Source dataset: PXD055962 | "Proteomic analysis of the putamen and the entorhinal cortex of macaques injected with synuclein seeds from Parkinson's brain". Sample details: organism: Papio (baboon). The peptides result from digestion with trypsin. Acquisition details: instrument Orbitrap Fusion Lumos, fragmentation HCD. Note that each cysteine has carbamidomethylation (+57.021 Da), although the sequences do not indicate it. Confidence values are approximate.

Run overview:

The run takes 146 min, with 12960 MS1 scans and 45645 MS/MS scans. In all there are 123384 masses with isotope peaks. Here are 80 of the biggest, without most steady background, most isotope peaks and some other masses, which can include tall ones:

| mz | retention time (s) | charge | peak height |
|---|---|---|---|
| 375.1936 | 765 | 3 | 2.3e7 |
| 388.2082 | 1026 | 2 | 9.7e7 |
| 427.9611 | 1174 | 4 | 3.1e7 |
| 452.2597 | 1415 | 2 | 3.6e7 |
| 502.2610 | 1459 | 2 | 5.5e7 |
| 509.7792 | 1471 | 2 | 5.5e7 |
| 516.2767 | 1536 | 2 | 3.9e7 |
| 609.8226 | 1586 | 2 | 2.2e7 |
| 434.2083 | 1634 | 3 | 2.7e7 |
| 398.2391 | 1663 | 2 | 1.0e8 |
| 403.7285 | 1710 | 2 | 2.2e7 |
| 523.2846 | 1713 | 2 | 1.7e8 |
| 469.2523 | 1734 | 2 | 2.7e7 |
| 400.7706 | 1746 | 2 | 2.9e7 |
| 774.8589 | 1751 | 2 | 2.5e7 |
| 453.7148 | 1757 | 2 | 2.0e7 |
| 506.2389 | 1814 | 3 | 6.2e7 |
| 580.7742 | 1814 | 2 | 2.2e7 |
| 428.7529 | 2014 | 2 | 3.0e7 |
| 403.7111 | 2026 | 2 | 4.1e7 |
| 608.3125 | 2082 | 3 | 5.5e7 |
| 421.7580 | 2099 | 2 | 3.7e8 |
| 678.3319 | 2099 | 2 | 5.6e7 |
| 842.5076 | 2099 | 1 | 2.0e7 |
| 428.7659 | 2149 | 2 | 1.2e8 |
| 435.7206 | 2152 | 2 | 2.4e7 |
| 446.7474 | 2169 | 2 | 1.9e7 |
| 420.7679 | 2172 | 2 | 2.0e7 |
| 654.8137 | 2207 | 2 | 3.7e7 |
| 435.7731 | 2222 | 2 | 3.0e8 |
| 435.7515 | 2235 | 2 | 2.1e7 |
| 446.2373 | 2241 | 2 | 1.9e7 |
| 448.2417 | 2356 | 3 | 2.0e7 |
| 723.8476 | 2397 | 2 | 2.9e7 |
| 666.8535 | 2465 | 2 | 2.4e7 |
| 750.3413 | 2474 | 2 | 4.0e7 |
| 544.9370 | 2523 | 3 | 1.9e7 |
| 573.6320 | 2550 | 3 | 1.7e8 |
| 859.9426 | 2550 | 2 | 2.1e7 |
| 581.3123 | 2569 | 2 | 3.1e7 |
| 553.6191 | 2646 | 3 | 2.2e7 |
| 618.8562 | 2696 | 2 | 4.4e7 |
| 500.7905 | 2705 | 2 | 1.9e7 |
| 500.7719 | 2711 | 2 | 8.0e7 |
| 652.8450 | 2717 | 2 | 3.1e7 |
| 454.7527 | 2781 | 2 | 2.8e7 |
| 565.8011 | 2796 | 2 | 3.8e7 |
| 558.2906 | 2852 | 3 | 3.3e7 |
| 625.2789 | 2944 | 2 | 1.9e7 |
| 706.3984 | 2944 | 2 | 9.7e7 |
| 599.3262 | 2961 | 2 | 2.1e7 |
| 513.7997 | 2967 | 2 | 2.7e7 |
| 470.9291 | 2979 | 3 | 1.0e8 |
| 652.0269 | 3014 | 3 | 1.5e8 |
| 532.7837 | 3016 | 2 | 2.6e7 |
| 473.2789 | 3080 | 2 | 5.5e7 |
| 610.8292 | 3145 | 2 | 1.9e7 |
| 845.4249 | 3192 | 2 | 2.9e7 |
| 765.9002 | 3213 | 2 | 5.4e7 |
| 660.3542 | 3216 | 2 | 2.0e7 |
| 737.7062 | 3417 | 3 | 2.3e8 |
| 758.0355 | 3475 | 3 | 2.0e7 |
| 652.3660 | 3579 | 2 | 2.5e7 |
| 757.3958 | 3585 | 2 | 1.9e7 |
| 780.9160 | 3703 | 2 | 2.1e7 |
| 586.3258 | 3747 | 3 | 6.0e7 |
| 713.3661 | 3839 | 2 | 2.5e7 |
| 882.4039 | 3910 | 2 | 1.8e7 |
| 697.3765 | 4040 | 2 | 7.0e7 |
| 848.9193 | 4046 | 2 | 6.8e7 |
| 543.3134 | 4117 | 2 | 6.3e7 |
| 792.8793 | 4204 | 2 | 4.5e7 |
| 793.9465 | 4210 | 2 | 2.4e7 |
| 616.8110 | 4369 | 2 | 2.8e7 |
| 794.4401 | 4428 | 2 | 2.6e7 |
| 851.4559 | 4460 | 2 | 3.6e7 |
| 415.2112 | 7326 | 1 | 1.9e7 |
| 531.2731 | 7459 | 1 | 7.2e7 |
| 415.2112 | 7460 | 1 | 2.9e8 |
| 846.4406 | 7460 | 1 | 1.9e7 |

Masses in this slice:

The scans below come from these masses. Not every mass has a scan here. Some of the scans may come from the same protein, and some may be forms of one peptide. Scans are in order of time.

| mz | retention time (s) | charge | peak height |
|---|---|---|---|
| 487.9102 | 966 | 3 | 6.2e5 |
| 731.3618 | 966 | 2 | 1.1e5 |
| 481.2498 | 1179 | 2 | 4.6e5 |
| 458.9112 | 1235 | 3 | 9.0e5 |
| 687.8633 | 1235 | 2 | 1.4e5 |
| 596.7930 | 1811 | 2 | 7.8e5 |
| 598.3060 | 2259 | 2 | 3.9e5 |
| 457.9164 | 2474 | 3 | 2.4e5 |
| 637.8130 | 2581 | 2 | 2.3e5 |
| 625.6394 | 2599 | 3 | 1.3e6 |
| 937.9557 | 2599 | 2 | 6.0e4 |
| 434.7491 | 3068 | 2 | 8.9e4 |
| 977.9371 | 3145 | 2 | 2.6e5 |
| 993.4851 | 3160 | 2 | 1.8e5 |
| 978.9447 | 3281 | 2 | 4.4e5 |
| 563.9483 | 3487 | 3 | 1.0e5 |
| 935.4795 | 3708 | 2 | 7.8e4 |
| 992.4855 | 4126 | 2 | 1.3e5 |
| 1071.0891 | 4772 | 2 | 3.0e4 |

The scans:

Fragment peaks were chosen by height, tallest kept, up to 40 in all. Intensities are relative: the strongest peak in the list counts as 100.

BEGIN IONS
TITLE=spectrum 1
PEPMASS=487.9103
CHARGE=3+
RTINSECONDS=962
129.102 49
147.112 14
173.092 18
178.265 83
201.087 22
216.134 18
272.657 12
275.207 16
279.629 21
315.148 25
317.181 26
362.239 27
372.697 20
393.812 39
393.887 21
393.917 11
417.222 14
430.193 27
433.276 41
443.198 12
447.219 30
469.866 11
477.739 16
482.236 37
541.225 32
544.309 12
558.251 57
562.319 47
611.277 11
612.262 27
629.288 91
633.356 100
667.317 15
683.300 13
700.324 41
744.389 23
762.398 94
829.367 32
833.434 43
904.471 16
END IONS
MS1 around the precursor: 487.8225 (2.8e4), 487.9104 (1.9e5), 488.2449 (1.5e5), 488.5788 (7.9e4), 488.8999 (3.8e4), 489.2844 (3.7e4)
Sequence: KDDAQAAEAEASKK 99%
From: Neuromodulin (GAP43, A0A8I5N5I7, Papio anubis)
Peak labels: y1-H2O (129.102); y1 (147.112); int AE-CO (173.092); int AE (201.087); a2 (216.134); y5-H2O++ (272.657); y2 (275.207); b5++ (279.629); b6++ (315.148); y6++ (317.181); y3 (362.239); y7-H2O++ (372.697); y8++ (417.222); b4 (430.193); y4 (433.276); precursor-NH3+++ (482.236); b5-NH3 (541.225); y5-H2O (544.309); b5 (558.251); y5 (562.319); b6-H2O (611.277); b6-NH3 (612.262); b6 (629.288); y6 (633.356); y13++ (667.317); b7-NH3 (683.300); b7 (700.324); y7-H2O (744.389); y7 (762.398); b8 (829.367); y8 (833.434); y9 (904.471)

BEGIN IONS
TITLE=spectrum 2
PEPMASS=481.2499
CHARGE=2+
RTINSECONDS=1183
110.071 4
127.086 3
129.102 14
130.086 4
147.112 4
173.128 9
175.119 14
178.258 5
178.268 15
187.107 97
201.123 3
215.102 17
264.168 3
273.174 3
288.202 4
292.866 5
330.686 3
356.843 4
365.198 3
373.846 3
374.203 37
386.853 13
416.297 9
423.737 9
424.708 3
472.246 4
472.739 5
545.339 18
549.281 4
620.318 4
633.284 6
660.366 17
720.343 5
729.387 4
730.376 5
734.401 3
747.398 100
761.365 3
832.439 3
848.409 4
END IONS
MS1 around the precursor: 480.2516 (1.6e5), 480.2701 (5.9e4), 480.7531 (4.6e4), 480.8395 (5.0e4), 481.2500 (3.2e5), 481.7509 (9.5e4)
Sequence: DVSDEKLR 99%
From: Citrate synthase (CS, A0A2I3LP12, Papio anubis)
Peak labels: y1 (175.119); a2 (187.107); b2 (215.102); y4-H2O++ (264.168); y4++ (273.174); y2 (288.202); y5++ (330.686); y6-H2O++ (365.198); y6++ (374.203); y3 (416.297); y7++ (423.737); precursor-H2O++ (472.246); precursor-NH3++ (472.739); y4 (545.339); y5 (660.366); y6-H2O (729.387); y6-NH3 (730.376); y6 (747.398)

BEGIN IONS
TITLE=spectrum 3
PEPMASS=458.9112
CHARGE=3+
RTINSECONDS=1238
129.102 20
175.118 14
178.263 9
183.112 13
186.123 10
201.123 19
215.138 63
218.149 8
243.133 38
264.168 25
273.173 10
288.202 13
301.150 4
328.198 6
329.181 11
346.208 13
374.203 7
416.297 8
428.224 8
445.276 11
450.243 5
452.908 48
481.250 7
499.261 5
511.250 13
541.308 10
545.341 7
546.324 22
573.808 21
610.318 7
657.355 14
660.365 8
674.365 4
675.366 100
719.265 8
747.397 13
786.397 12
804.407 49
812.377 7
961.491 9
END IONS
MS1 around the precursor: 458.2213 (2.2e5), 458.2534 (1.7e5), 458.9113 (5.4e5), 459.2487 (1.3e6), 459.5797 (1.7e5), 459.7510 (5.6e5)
Compared with scan 2, the neutral mass is about 413.23 Da heavier. Recurring here: that scan's y1, y2, y3, y4, y4++, y5, y6 and y6++.
Sequence: EVGKDVSDEKLR 99%
From: Citrate synthase (CS, A0A2I3LP12, Papio anubis)
Peak labels: y1 (175.118); a2 (201.123); y4-H2O++ (264.168); y4++ (273.173); y2 (288.202); y6++ (374.203); y3 (416.297); precursor-H2O+++ (452.908); y8++ (481.250); b5-H2O (511.250); y4 (545.341); y10++ (573.808); b6-H2O (610.318); y5 (660.365); y6 (747.397); b8-H2O (812.377); y8 (961.491)
Another precursor seems to contribute: KGDECELLGHSK, charge 3, m/z 458.22; its peaks: b2 (186.123); b3 (301.150); y4 (428.224); y5 (541.308); b6 (719.265)

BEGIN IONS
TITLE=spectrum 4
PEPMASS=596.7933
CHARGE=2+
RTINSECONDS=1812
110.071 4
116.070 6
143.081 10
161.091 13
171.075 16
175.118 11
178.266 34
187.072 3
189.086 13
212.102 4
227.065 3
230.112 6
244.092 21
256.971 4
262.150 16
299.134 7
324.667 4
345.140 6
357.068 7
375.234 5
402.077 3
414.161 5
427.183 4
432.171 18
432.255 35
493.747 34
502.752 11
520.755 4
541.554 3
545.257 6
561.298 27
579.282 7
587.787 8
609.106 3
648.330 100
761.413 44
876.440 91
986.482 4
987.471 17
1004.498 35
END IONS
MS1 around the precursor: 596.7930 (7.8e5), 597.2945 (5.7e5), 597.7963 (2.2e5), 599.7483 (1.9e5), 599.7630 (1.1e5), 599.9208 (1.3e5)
Sequence: STQDLSEGISR 99%
From: A kinase-anchoring proteins AKAP-5 and AKAP-12 calmodulin (CaM)-binding domain-containing protein (A0A8I5MYZ9, Papio anubis)
Peak labels: a2 (161.091); b2-H2O (171.075); y1 (175.118); int EG (187.072); b2 (189.086); int TQ-H2O (212.102); int TQ (230.112); int QD (244.092); y2 (262.150); b3-H2O (299.134); y6++ (324.667); int TQD (345.140); y3 (375.234); b4-H2O (414.161); b4 (432.171); y4 (432.255); y9-H2O++ (493.747); y9++ (502.752); b5 (545.257); y5 (561.298); precursor-H2O++ (587.787); y6 (648.330); y7 (761.413); y8 (876.440); y9-H2O (986.482); y9-NH3 (987.471); y9 (1004.498)

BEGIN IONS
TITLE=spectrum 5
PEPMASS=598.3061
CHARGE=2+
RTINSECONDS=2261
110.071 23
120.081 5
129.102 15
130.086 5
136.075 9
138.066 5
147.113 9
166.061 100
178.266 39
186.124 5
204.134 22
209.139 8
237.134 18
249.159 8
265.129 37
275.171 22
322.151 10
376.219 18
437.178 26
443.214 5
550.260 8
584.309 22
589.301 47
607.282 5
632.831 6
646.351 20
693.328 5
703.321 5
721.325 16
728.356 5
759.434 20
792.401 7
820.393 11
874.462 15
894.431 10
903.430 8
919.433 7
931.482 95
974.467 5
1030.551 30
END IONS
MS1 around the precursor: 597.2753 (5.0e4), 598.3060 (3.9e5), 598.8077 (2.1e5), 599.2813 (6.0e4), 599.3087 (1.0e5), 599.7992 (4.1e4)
Sequence: [Formyl]-HVGDLGNVTAGK 85%
From: Superoxide dismutase [Cu-Zn] (SOD1, A0A096NQK0, Papio anubis)
Peak labels: imm H (110.071); y1-H2O (129.102); y1-NH3 (130.086); a1 (138.066); y1 (147.113); b1 (166.061); y2-H2O (186.124); y2 (204.134); a2 (237.134); b2 (265.129); y3 (275.171); b3 (322.151); y4 (376.219); b4 (437.178); b5 (550.260); precursor-H2O++ (589.301); b6 (607.282); y7 (646.351); a7 (693.328); b7-H2O (703.321); b7 (721.325); y8 (759.434); a8 (792.401); b8 (820.393); y9 (874.462); b9-H2O (903.430); y10 (931.482); b10-H2O (974.467); y11 (1030.551)

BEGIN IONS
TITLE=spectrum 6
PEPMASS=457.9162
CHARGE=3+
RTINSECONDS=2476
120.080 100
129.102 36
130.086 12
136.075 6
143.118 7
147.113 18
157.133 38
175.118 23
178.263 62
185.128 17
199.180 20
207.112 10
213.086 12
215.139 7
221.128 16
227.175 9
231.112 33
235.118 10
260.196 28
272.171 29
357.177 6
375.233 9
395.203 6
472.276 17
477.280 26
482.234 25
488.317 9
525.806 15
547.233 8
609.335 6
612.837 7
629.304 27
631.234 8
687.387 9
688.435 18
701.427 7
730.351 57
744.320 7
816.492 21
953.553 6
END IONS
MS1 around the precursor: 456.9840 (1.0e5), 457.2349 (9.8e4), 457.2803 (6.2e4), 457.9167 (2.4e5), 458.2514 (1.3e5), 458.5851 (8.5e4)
Sequence: FSSPHQSLLSIR 99%
From: Sodium channel protein (SCN2A, A0A096MV77, Papio anubis)
Peak labels: imm F (120.080); y1 (175.118); a2 (207.112); y3 (375.233); y8++ (477.280); y4 (488.317); y9++ (525.806); y11++ (612.837); y6 (688.435); y7 (816.492); y8 (953.553)

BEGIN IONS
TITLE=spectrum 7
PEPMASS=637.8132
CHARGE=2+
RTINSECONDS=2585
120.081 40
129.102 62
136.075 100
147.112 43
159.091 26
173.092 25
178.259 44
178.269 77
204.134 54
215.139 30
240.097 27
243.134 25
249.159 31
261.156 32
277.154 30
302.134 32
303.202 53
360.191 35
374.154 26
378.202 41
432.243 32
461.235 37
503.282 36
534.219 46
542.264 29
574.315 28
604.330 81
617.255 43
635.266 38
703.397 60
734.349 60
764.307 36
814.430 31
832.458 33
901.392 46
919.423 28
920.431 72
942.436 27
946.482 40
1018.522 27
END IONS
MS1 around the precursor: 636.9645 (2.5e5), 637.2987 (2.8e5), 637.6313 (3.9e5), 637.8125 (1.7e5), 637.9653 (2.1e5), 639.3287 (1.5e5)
Sequence: EQADQVTAEVGK 99%
From: Dihydropteridine reductase (QDPR, A0A8I5R6U8, Papio anubis)
Peak labels: y1-H2O (129.102); y1 (147.112); y2 (204.134); b2-H2O (240.097); int TAE (302.134); y3 (303.202); y4 (432.243); y5 (503.282); y6 (604.330); y7 (703.397); y8-NH3 (814.430); y9 (946.482)

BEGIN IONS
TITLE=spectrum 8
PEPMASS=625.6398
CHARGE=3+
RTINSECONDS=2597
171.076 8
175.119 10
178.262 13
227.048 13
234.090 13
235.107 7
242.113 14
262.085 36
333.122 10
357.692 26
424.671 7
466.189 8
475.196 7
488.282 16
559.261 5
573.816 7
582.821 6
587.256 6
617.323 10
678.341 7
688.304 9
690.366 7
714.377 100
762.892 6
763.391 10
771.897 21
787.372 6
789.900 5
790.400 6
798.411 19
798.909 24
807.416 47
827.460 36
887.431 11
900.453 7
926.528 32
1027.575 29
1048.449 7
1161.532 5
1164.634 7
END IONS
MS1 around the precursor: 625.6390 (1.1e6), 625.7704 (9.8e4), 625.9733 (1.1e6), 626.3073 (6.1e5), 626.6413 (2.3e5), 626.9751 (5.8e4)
Sequence: TCAYTNHTVLPEALER 99%
From: Alpha-1,4 glucan phosphorylase (PYGB, A0A096NVV1, Papio anubis)
Peak labels: y1 (175.119); a2 (234.090); int AY (235.107); b2 (262.085); b3 (333.122); y6++ (357.692); b7++ (424.671); b8-H2O++ (466.189); b8++ (475.196); y4 (488.282); y10-H2O++ (573.816); y10++ (582.821); y5 (617.323); y12++ (690.366); y6 (714.377); y13-H2O++ (762.892); y13-NH3++ (763.391); y13++ (771.897); y14-H2O++ (798.411); y14-NH3++ (798.909); y14++ (807.416); y7 (827.460); y15++ (887.431); y8 (926.528); y9 (1027.575); b9 (1048.449); b10 (1161.532); y10 (1164.634)

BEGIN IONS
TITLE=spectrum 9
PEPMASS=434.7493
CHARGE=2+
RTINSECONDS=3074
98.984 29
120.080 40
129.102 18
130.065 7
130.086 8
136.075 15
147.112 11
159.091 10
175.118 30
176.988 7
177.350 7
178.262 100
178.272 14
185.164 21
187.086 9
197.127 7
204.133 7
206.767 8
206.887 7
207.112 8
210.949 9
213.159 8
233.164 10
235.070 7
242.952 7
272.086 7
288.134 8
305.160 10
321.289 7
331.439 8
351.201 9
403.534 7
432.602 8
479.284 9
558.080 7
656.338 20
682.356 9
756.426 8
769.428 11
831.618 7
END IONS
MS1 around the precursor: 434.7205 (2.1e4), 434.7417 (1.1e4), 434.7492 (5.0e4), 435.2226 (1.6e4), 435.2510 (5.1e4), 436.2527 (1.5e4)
Sequence: VLASFFGK 98%
From: Kynurenine--oxoglutarate transaminase 1 (KYAT1, A0A096P0I6, Papio anubis)
Peak labels: imm F (120.080); y1-H2O (129.102); y1-NH3 (130.086); y1 (147.112); a2 (185.164); y2 (204.133); b2 (213.159); y3 (351.201); y6 (656.338); y7 (769.428)

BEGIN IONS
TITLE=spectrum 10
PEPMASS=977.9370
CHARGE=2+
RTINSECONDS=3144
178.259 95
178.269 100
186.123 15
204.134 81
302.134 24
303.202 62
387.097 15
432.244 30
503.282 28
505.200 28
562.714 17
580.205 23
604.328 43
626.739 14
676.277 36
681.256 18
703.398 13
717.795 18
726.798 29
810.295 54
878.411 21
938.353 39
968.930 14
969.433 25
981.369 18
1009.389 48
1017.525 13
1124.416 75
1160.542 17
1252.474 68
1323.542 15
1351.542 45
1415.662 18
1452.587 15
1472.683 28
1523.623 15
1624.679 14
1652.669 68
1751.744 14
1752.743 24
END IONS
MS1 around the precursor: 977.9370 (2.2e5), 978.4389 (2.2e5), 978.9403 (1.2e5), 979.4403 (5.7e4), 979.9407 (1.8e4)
Sequence: M[Oxidation]TDS[Dehydrated]FTEQADQVTAEVGK 20%; or M[Oxidation]TD[Dehydrated]SFTEQADQVTAEVGK 20%; or M[Oxidation]TDSFT[Dehydrated]EQADQVTAEVGK 15%; or M[Oxidation]TDSFTE[Dehydrated]QADQVTAEVGK 15%
From: Dihydropteridine reductase (QDPR, A0A8I5R6U8, Papio anubis), if the peptide is right
Peak labels (best match): y2-H2O (186.123); y2 (204.134); int TAE (302.134); y3 (303.202); y4 (432.244); y5 (503.282); b5 (580.205); y6 (604.328); b6 (681.256); y7 (703.398); b7 (810.295); b8 (938.353); precursor-H2O++ (968.930); precursor-H2O++ iso1 (969.433); b9 (1009.389); y10 (1017.525); b10 (1124.416); b11 (1252.474); a12 (1323.542); b12 (1351.542); b13 (1452.587); b14 (1523.623); a15 (1624.679); b15 (1652.669); b16 (1751.744); b16 iso1 (1752.743)

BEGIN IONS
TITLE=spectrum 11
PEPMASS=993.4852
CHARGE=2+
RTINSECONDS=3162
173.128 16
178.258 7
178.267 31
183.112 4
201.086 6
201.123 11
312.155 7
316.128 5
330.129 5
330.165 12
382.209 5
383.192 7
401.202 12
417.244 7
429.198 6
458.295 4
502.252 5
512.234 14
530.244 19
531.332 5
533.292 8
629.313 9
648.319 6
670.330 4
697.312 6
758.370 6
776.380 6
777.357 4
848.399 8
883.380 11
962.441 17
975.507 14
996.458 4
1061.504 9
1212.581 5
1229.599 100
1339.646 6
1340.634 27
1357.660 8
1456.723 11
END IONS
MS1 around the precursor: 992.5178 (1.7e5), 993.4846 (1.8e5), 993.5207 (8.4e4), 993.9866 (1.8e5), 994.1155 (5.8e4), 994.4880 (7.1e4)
Sequence: SLEAEVQPAVNAEDADLSK 99%
From: A kinase-anchoring proteins AKAP-5 and AKAP-12 calmodulin (CaM)-binding domain-containing protein (A0A8I5MYZ9, Papio anubis)
Peak labels: a2 (173.128); b2-H2O (183.112); int EA (201.086); b2 (201.123); b3-H2O (312.155); int EAE (330.129); b3 (330.165); int PAVN (382.209); b4-H2O (383.192); b4 (401.202); int EAEV (429.198); a5 (502.252); b5-H2O (512.234); b5 (530.244); y5 (533.292); b6 (629.313); y6 (648.319); y13-H2O++ (670.330); y7 (777.357); y8 (848.399); y9 (962.441); y10 (1061.504); y12-NH3 (1212.581); y12 (1229.599); y13-H2O (1339.646); y13-NH3 (1340.634); y13 (1357.660); y14 (1456.723)

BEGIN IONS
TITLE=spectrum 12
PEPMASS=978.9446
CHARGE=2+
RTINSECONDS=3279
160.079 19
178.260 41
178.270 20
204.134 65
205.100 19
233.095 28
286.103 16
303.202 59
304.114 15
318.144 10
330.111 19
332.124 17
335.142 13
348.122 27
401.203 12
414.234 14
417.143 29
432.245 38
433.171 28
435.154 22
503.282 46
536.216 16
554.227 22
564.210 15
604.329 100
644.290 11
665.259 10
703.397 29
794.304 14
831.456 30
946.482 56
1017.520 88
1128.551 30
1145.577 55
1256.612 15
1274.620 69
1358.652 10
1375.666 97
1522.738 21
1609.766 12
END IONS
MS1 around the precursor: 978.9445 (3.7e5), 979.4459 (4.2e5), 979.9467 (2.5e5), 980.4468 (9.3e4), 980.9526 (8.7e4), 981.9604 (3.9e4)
Against scan 7, the neutral mass is about 682.26 Da heavier. Recurring here: that scan's y2, y3, y4, y5, y6, y7 and y9.
Sequence: MTDSFTEQADQVTAEVGK 99%
From: Dihydropteridine reductase (QDPR, A0A8I5R6U8, Papio anubis)
Peak labels: y2 (204.134); a2 (205.100); b2 (233.095); int TDS-H2O (286.103); y3 (303.202); int TDS (304.114); b3-H2O (330.111); b3 (348.122); int VTAE (401.203); y4-H2O (414.234); b4-H2O (417.143); y4 (432.245); b4 (435.154); y5 (503.282); b5-H2O (564.210); y6 (604.329); b6-H2O (665.259); y7 (703.397); b7-H2O (794.304); y8 (831.456); y9 (946.482); y10 (1017.520); y11-NH3 (1128.551); y11 (1145.577); y12-H2O (1256.612); y12 (1274.620); y13-NH3 (1358.652); y13 (1375.666); y14 (1522.738); y15 (1609.766)

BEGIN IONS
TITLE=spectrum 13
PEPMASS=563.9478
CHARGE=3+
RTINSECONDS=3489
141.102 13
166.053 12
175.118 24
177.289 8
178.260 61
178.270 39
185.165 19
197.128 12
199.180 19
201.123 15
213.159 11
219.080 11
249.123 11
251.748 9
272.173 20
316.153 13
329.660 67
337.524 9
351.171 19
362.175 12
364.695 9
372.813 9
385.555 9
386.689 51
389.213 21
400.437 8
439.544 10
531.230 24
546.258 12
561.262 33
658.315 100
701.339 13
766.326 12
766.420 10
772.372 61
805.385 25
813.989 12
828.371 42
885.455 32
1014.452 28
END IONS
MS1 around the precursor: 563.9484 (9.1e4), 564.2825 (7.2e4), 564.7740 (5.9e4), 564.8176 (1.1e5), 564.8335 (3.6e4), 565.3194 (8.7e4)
Sequence: [Formyl]-HLDHVAALFPGDVDR 70%
From: Alpha-1,4 glucan phosphorylase (PYGB, A0A096NVV1, Papio anubis), if the peptide is right
Peak labels: y1 (175.118); y6++ (329.660); b6++ (351.171); b7++ (386.689); y3 (389.213); b4 (531.230); y5 (561.262); y6 (658.315); b6 (701.339); b7 (772.372); y7 (805.385); b8 (885.455)

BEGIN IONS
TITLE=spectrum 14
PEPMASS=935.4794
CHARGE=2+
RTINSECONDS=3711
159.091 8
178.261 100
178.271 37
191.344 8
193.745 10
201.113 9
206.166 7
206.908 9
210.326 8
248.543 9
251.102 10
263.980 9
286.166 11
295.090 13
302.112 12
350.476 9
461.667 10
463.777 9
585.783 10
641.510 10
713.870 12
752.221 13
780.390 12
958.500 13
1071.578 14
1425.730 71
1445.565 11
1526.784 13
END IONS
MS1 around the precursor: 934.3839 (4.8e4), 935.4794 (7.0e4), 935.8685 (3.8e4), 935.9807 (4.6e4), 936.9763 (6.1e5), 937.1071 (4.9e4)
Sequence: ETITPEQLQIAEDNLR 90%
From: Choline transporter-like protein (SLC44A1, A0A2I3N4U8, Papio anubis)
Peak labels: y8 (958.500); y9 (1071.578); y12 (1425.730); y13 (1526.784)

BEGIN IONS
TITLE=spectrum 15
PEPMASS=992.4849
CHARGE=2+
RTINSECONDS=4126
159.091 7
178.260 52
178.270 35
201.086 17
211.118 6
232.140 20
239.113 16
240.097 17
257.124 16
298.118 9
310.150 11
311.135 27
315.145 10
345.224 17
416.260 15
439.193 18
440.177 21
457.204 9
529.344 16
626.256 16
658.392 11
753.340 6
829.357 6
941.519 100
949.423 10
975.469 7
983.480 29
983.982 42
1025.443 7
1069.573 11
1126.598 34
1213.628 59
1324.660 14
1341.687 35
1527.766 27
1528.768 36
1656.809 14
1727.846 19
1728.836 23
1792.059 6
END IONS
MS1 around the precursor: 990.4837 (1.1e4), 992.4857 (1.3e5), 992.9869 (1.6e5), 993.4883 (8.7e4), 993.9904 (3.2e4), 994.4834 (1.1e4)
Sequence: QQAEWQSGQPWELALGR 99%
From: Apolipoprotein E (APOE, P05770, Papio anubis)
Peak labels: imm W (159.091); int AE (201.086); y2 (232.140); b2-H2O (239.113); b2-NH3 (240.097); b2 (257.124); b3-H2O (310.150); b3-NH3 (311.135); int WQ (315.145); y3 (345.224); y4 (416.260); b4-H2O (439.193); b4-NH3 (440.177); b4 (457.204); y5 (529.344); b5-NH3 (626.256); y6 (658.392); y8 (941.519); precursor-H2O++ (983.480); precursor-H2O++ iso1 (983.982); b9-H2O (1025.443); y9 (1069.573); y10 (1126.598); y11 (1213.628); y12-NH3 (1324.660); y12 (1341.687); y13 (1527.766); y13 iso1 (1528.768); y14 (1656.809); y15 (1727.846); y15 iso1 (1728.836)

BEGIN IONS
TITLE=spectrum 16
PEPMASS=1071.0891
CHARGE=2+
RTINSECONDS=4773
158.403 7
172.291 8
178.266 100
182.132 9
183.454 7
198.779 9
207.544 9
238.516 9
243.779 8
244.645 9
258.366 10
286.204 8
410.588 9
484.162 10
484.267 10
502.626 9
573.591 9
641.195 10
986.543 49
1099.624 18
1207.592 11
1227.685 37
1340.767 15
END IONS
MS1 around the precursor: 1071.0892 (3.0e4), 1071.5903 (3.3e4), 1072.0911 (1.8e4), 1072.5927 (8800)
Sequence: TLSLSGNQLGALPLQLCSLR 60%
From: Leucine-rich repeat-containing protein 57 (LRRC57, A0A096N5I0, Papio anubis), if the peptide is right
Peak labels: b5-H2O (484.267); y8 (986.543); y9 (1099.624); y11 (1227.685); y12 (1340.767)

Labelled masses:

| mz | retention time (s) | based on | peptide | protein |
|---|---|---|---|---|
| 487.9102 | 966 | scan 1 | KDDAQAAEAEASKK | GAP43 |
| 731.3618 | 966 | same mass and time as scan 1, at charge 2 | KDDAQAAEAEASKK | GAP43 |
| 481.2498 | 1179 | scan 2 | DVSDEKLR | Citrate synthase (A0A2I3LP12) |
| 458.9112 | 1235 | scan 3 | EVGKDVSDEKLR | Citrate synthase (A0A2I3LP12) |
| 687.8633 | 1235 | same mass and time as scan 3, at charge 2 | EVGKDVSDEKLR | Citrate synthase (A0A2I3LP12) |
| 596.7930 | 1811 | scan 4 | STQDLSEGISR | A kinase-anchoring proteins AKAP-5 and AKAP-12 calmodulin (CaM)-binding domain-containing protein (A0A8I5MYZ9) |
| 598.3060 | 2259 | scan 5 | [Formyl]-HVGDLGNVTAGK | SOD1 |
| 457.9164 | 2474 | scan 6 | FSSPHQSLLSIR | SCN2A |
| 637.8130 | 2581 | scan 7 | EQADQVTAEVGK | QDPR |
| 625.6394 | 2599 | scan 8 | TCAYTNHTVLPEALER | PYGB |
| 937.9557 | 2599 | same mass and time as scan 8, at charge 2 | TCAYTNHTVLPEALER | PYGB |
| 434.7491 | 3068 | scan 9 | VLASFFGK | KYAT1 |
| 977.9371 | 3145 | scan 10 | M[Oxidation]TDS[Dehydrated]FTEQADQVTAEVGK (only a guess) | QDPR, if the peptide is right |
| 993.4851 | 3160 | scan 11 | SLEAEVQPAVNAEDADLSK | A kinase-anchoring proteins AKAP-5 and AKAP-12 calmodulin (CaM)-binding domain-containing protein (A0A8I5MYZ9) |
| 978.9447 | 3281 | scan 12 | MTDSFTEQADQVTAEVGK | QDPR |
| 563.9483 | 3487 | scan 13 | [Formyl]-HLDHVAALFPGDVDR (uncertain) | PYGB, if the peptide is right |
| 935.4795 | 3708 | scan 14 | ETITPEQLQIAEDNLR | SLC44A1 |
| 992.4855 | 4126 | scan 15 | QQAEWQSGQPWELALGR | APOE |
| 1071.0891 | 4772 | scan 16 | TLSLSGNQLGALPLQLCSLR (uncertain) | LRRC57, if the peptide is right |

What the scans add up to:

- Scans 2 and 3: 2 peptides of Citrate synthase (CS, A0A2I3LP12, Papio anubis). These scans cover residues 318-329 of its 466 residues.
- Scans 4 and 11: 2 peptides of A kinase-anchoring proteins AKAP-5 and AKAP-12 calmodulin (CaM)-binding domain-containing protein (A0A8I5MYZ9, Papio anubis). These scans cover residues 100-118 and 178-188 of its 427 residues.
- Scans 7 and 12: 2 peptides of Dihydropteridine reductase (QDPR, A0A8I5R6U8, Papio anubis). These scans cover residues 55-72 of its 290 residues. Scan 10 may belong here too.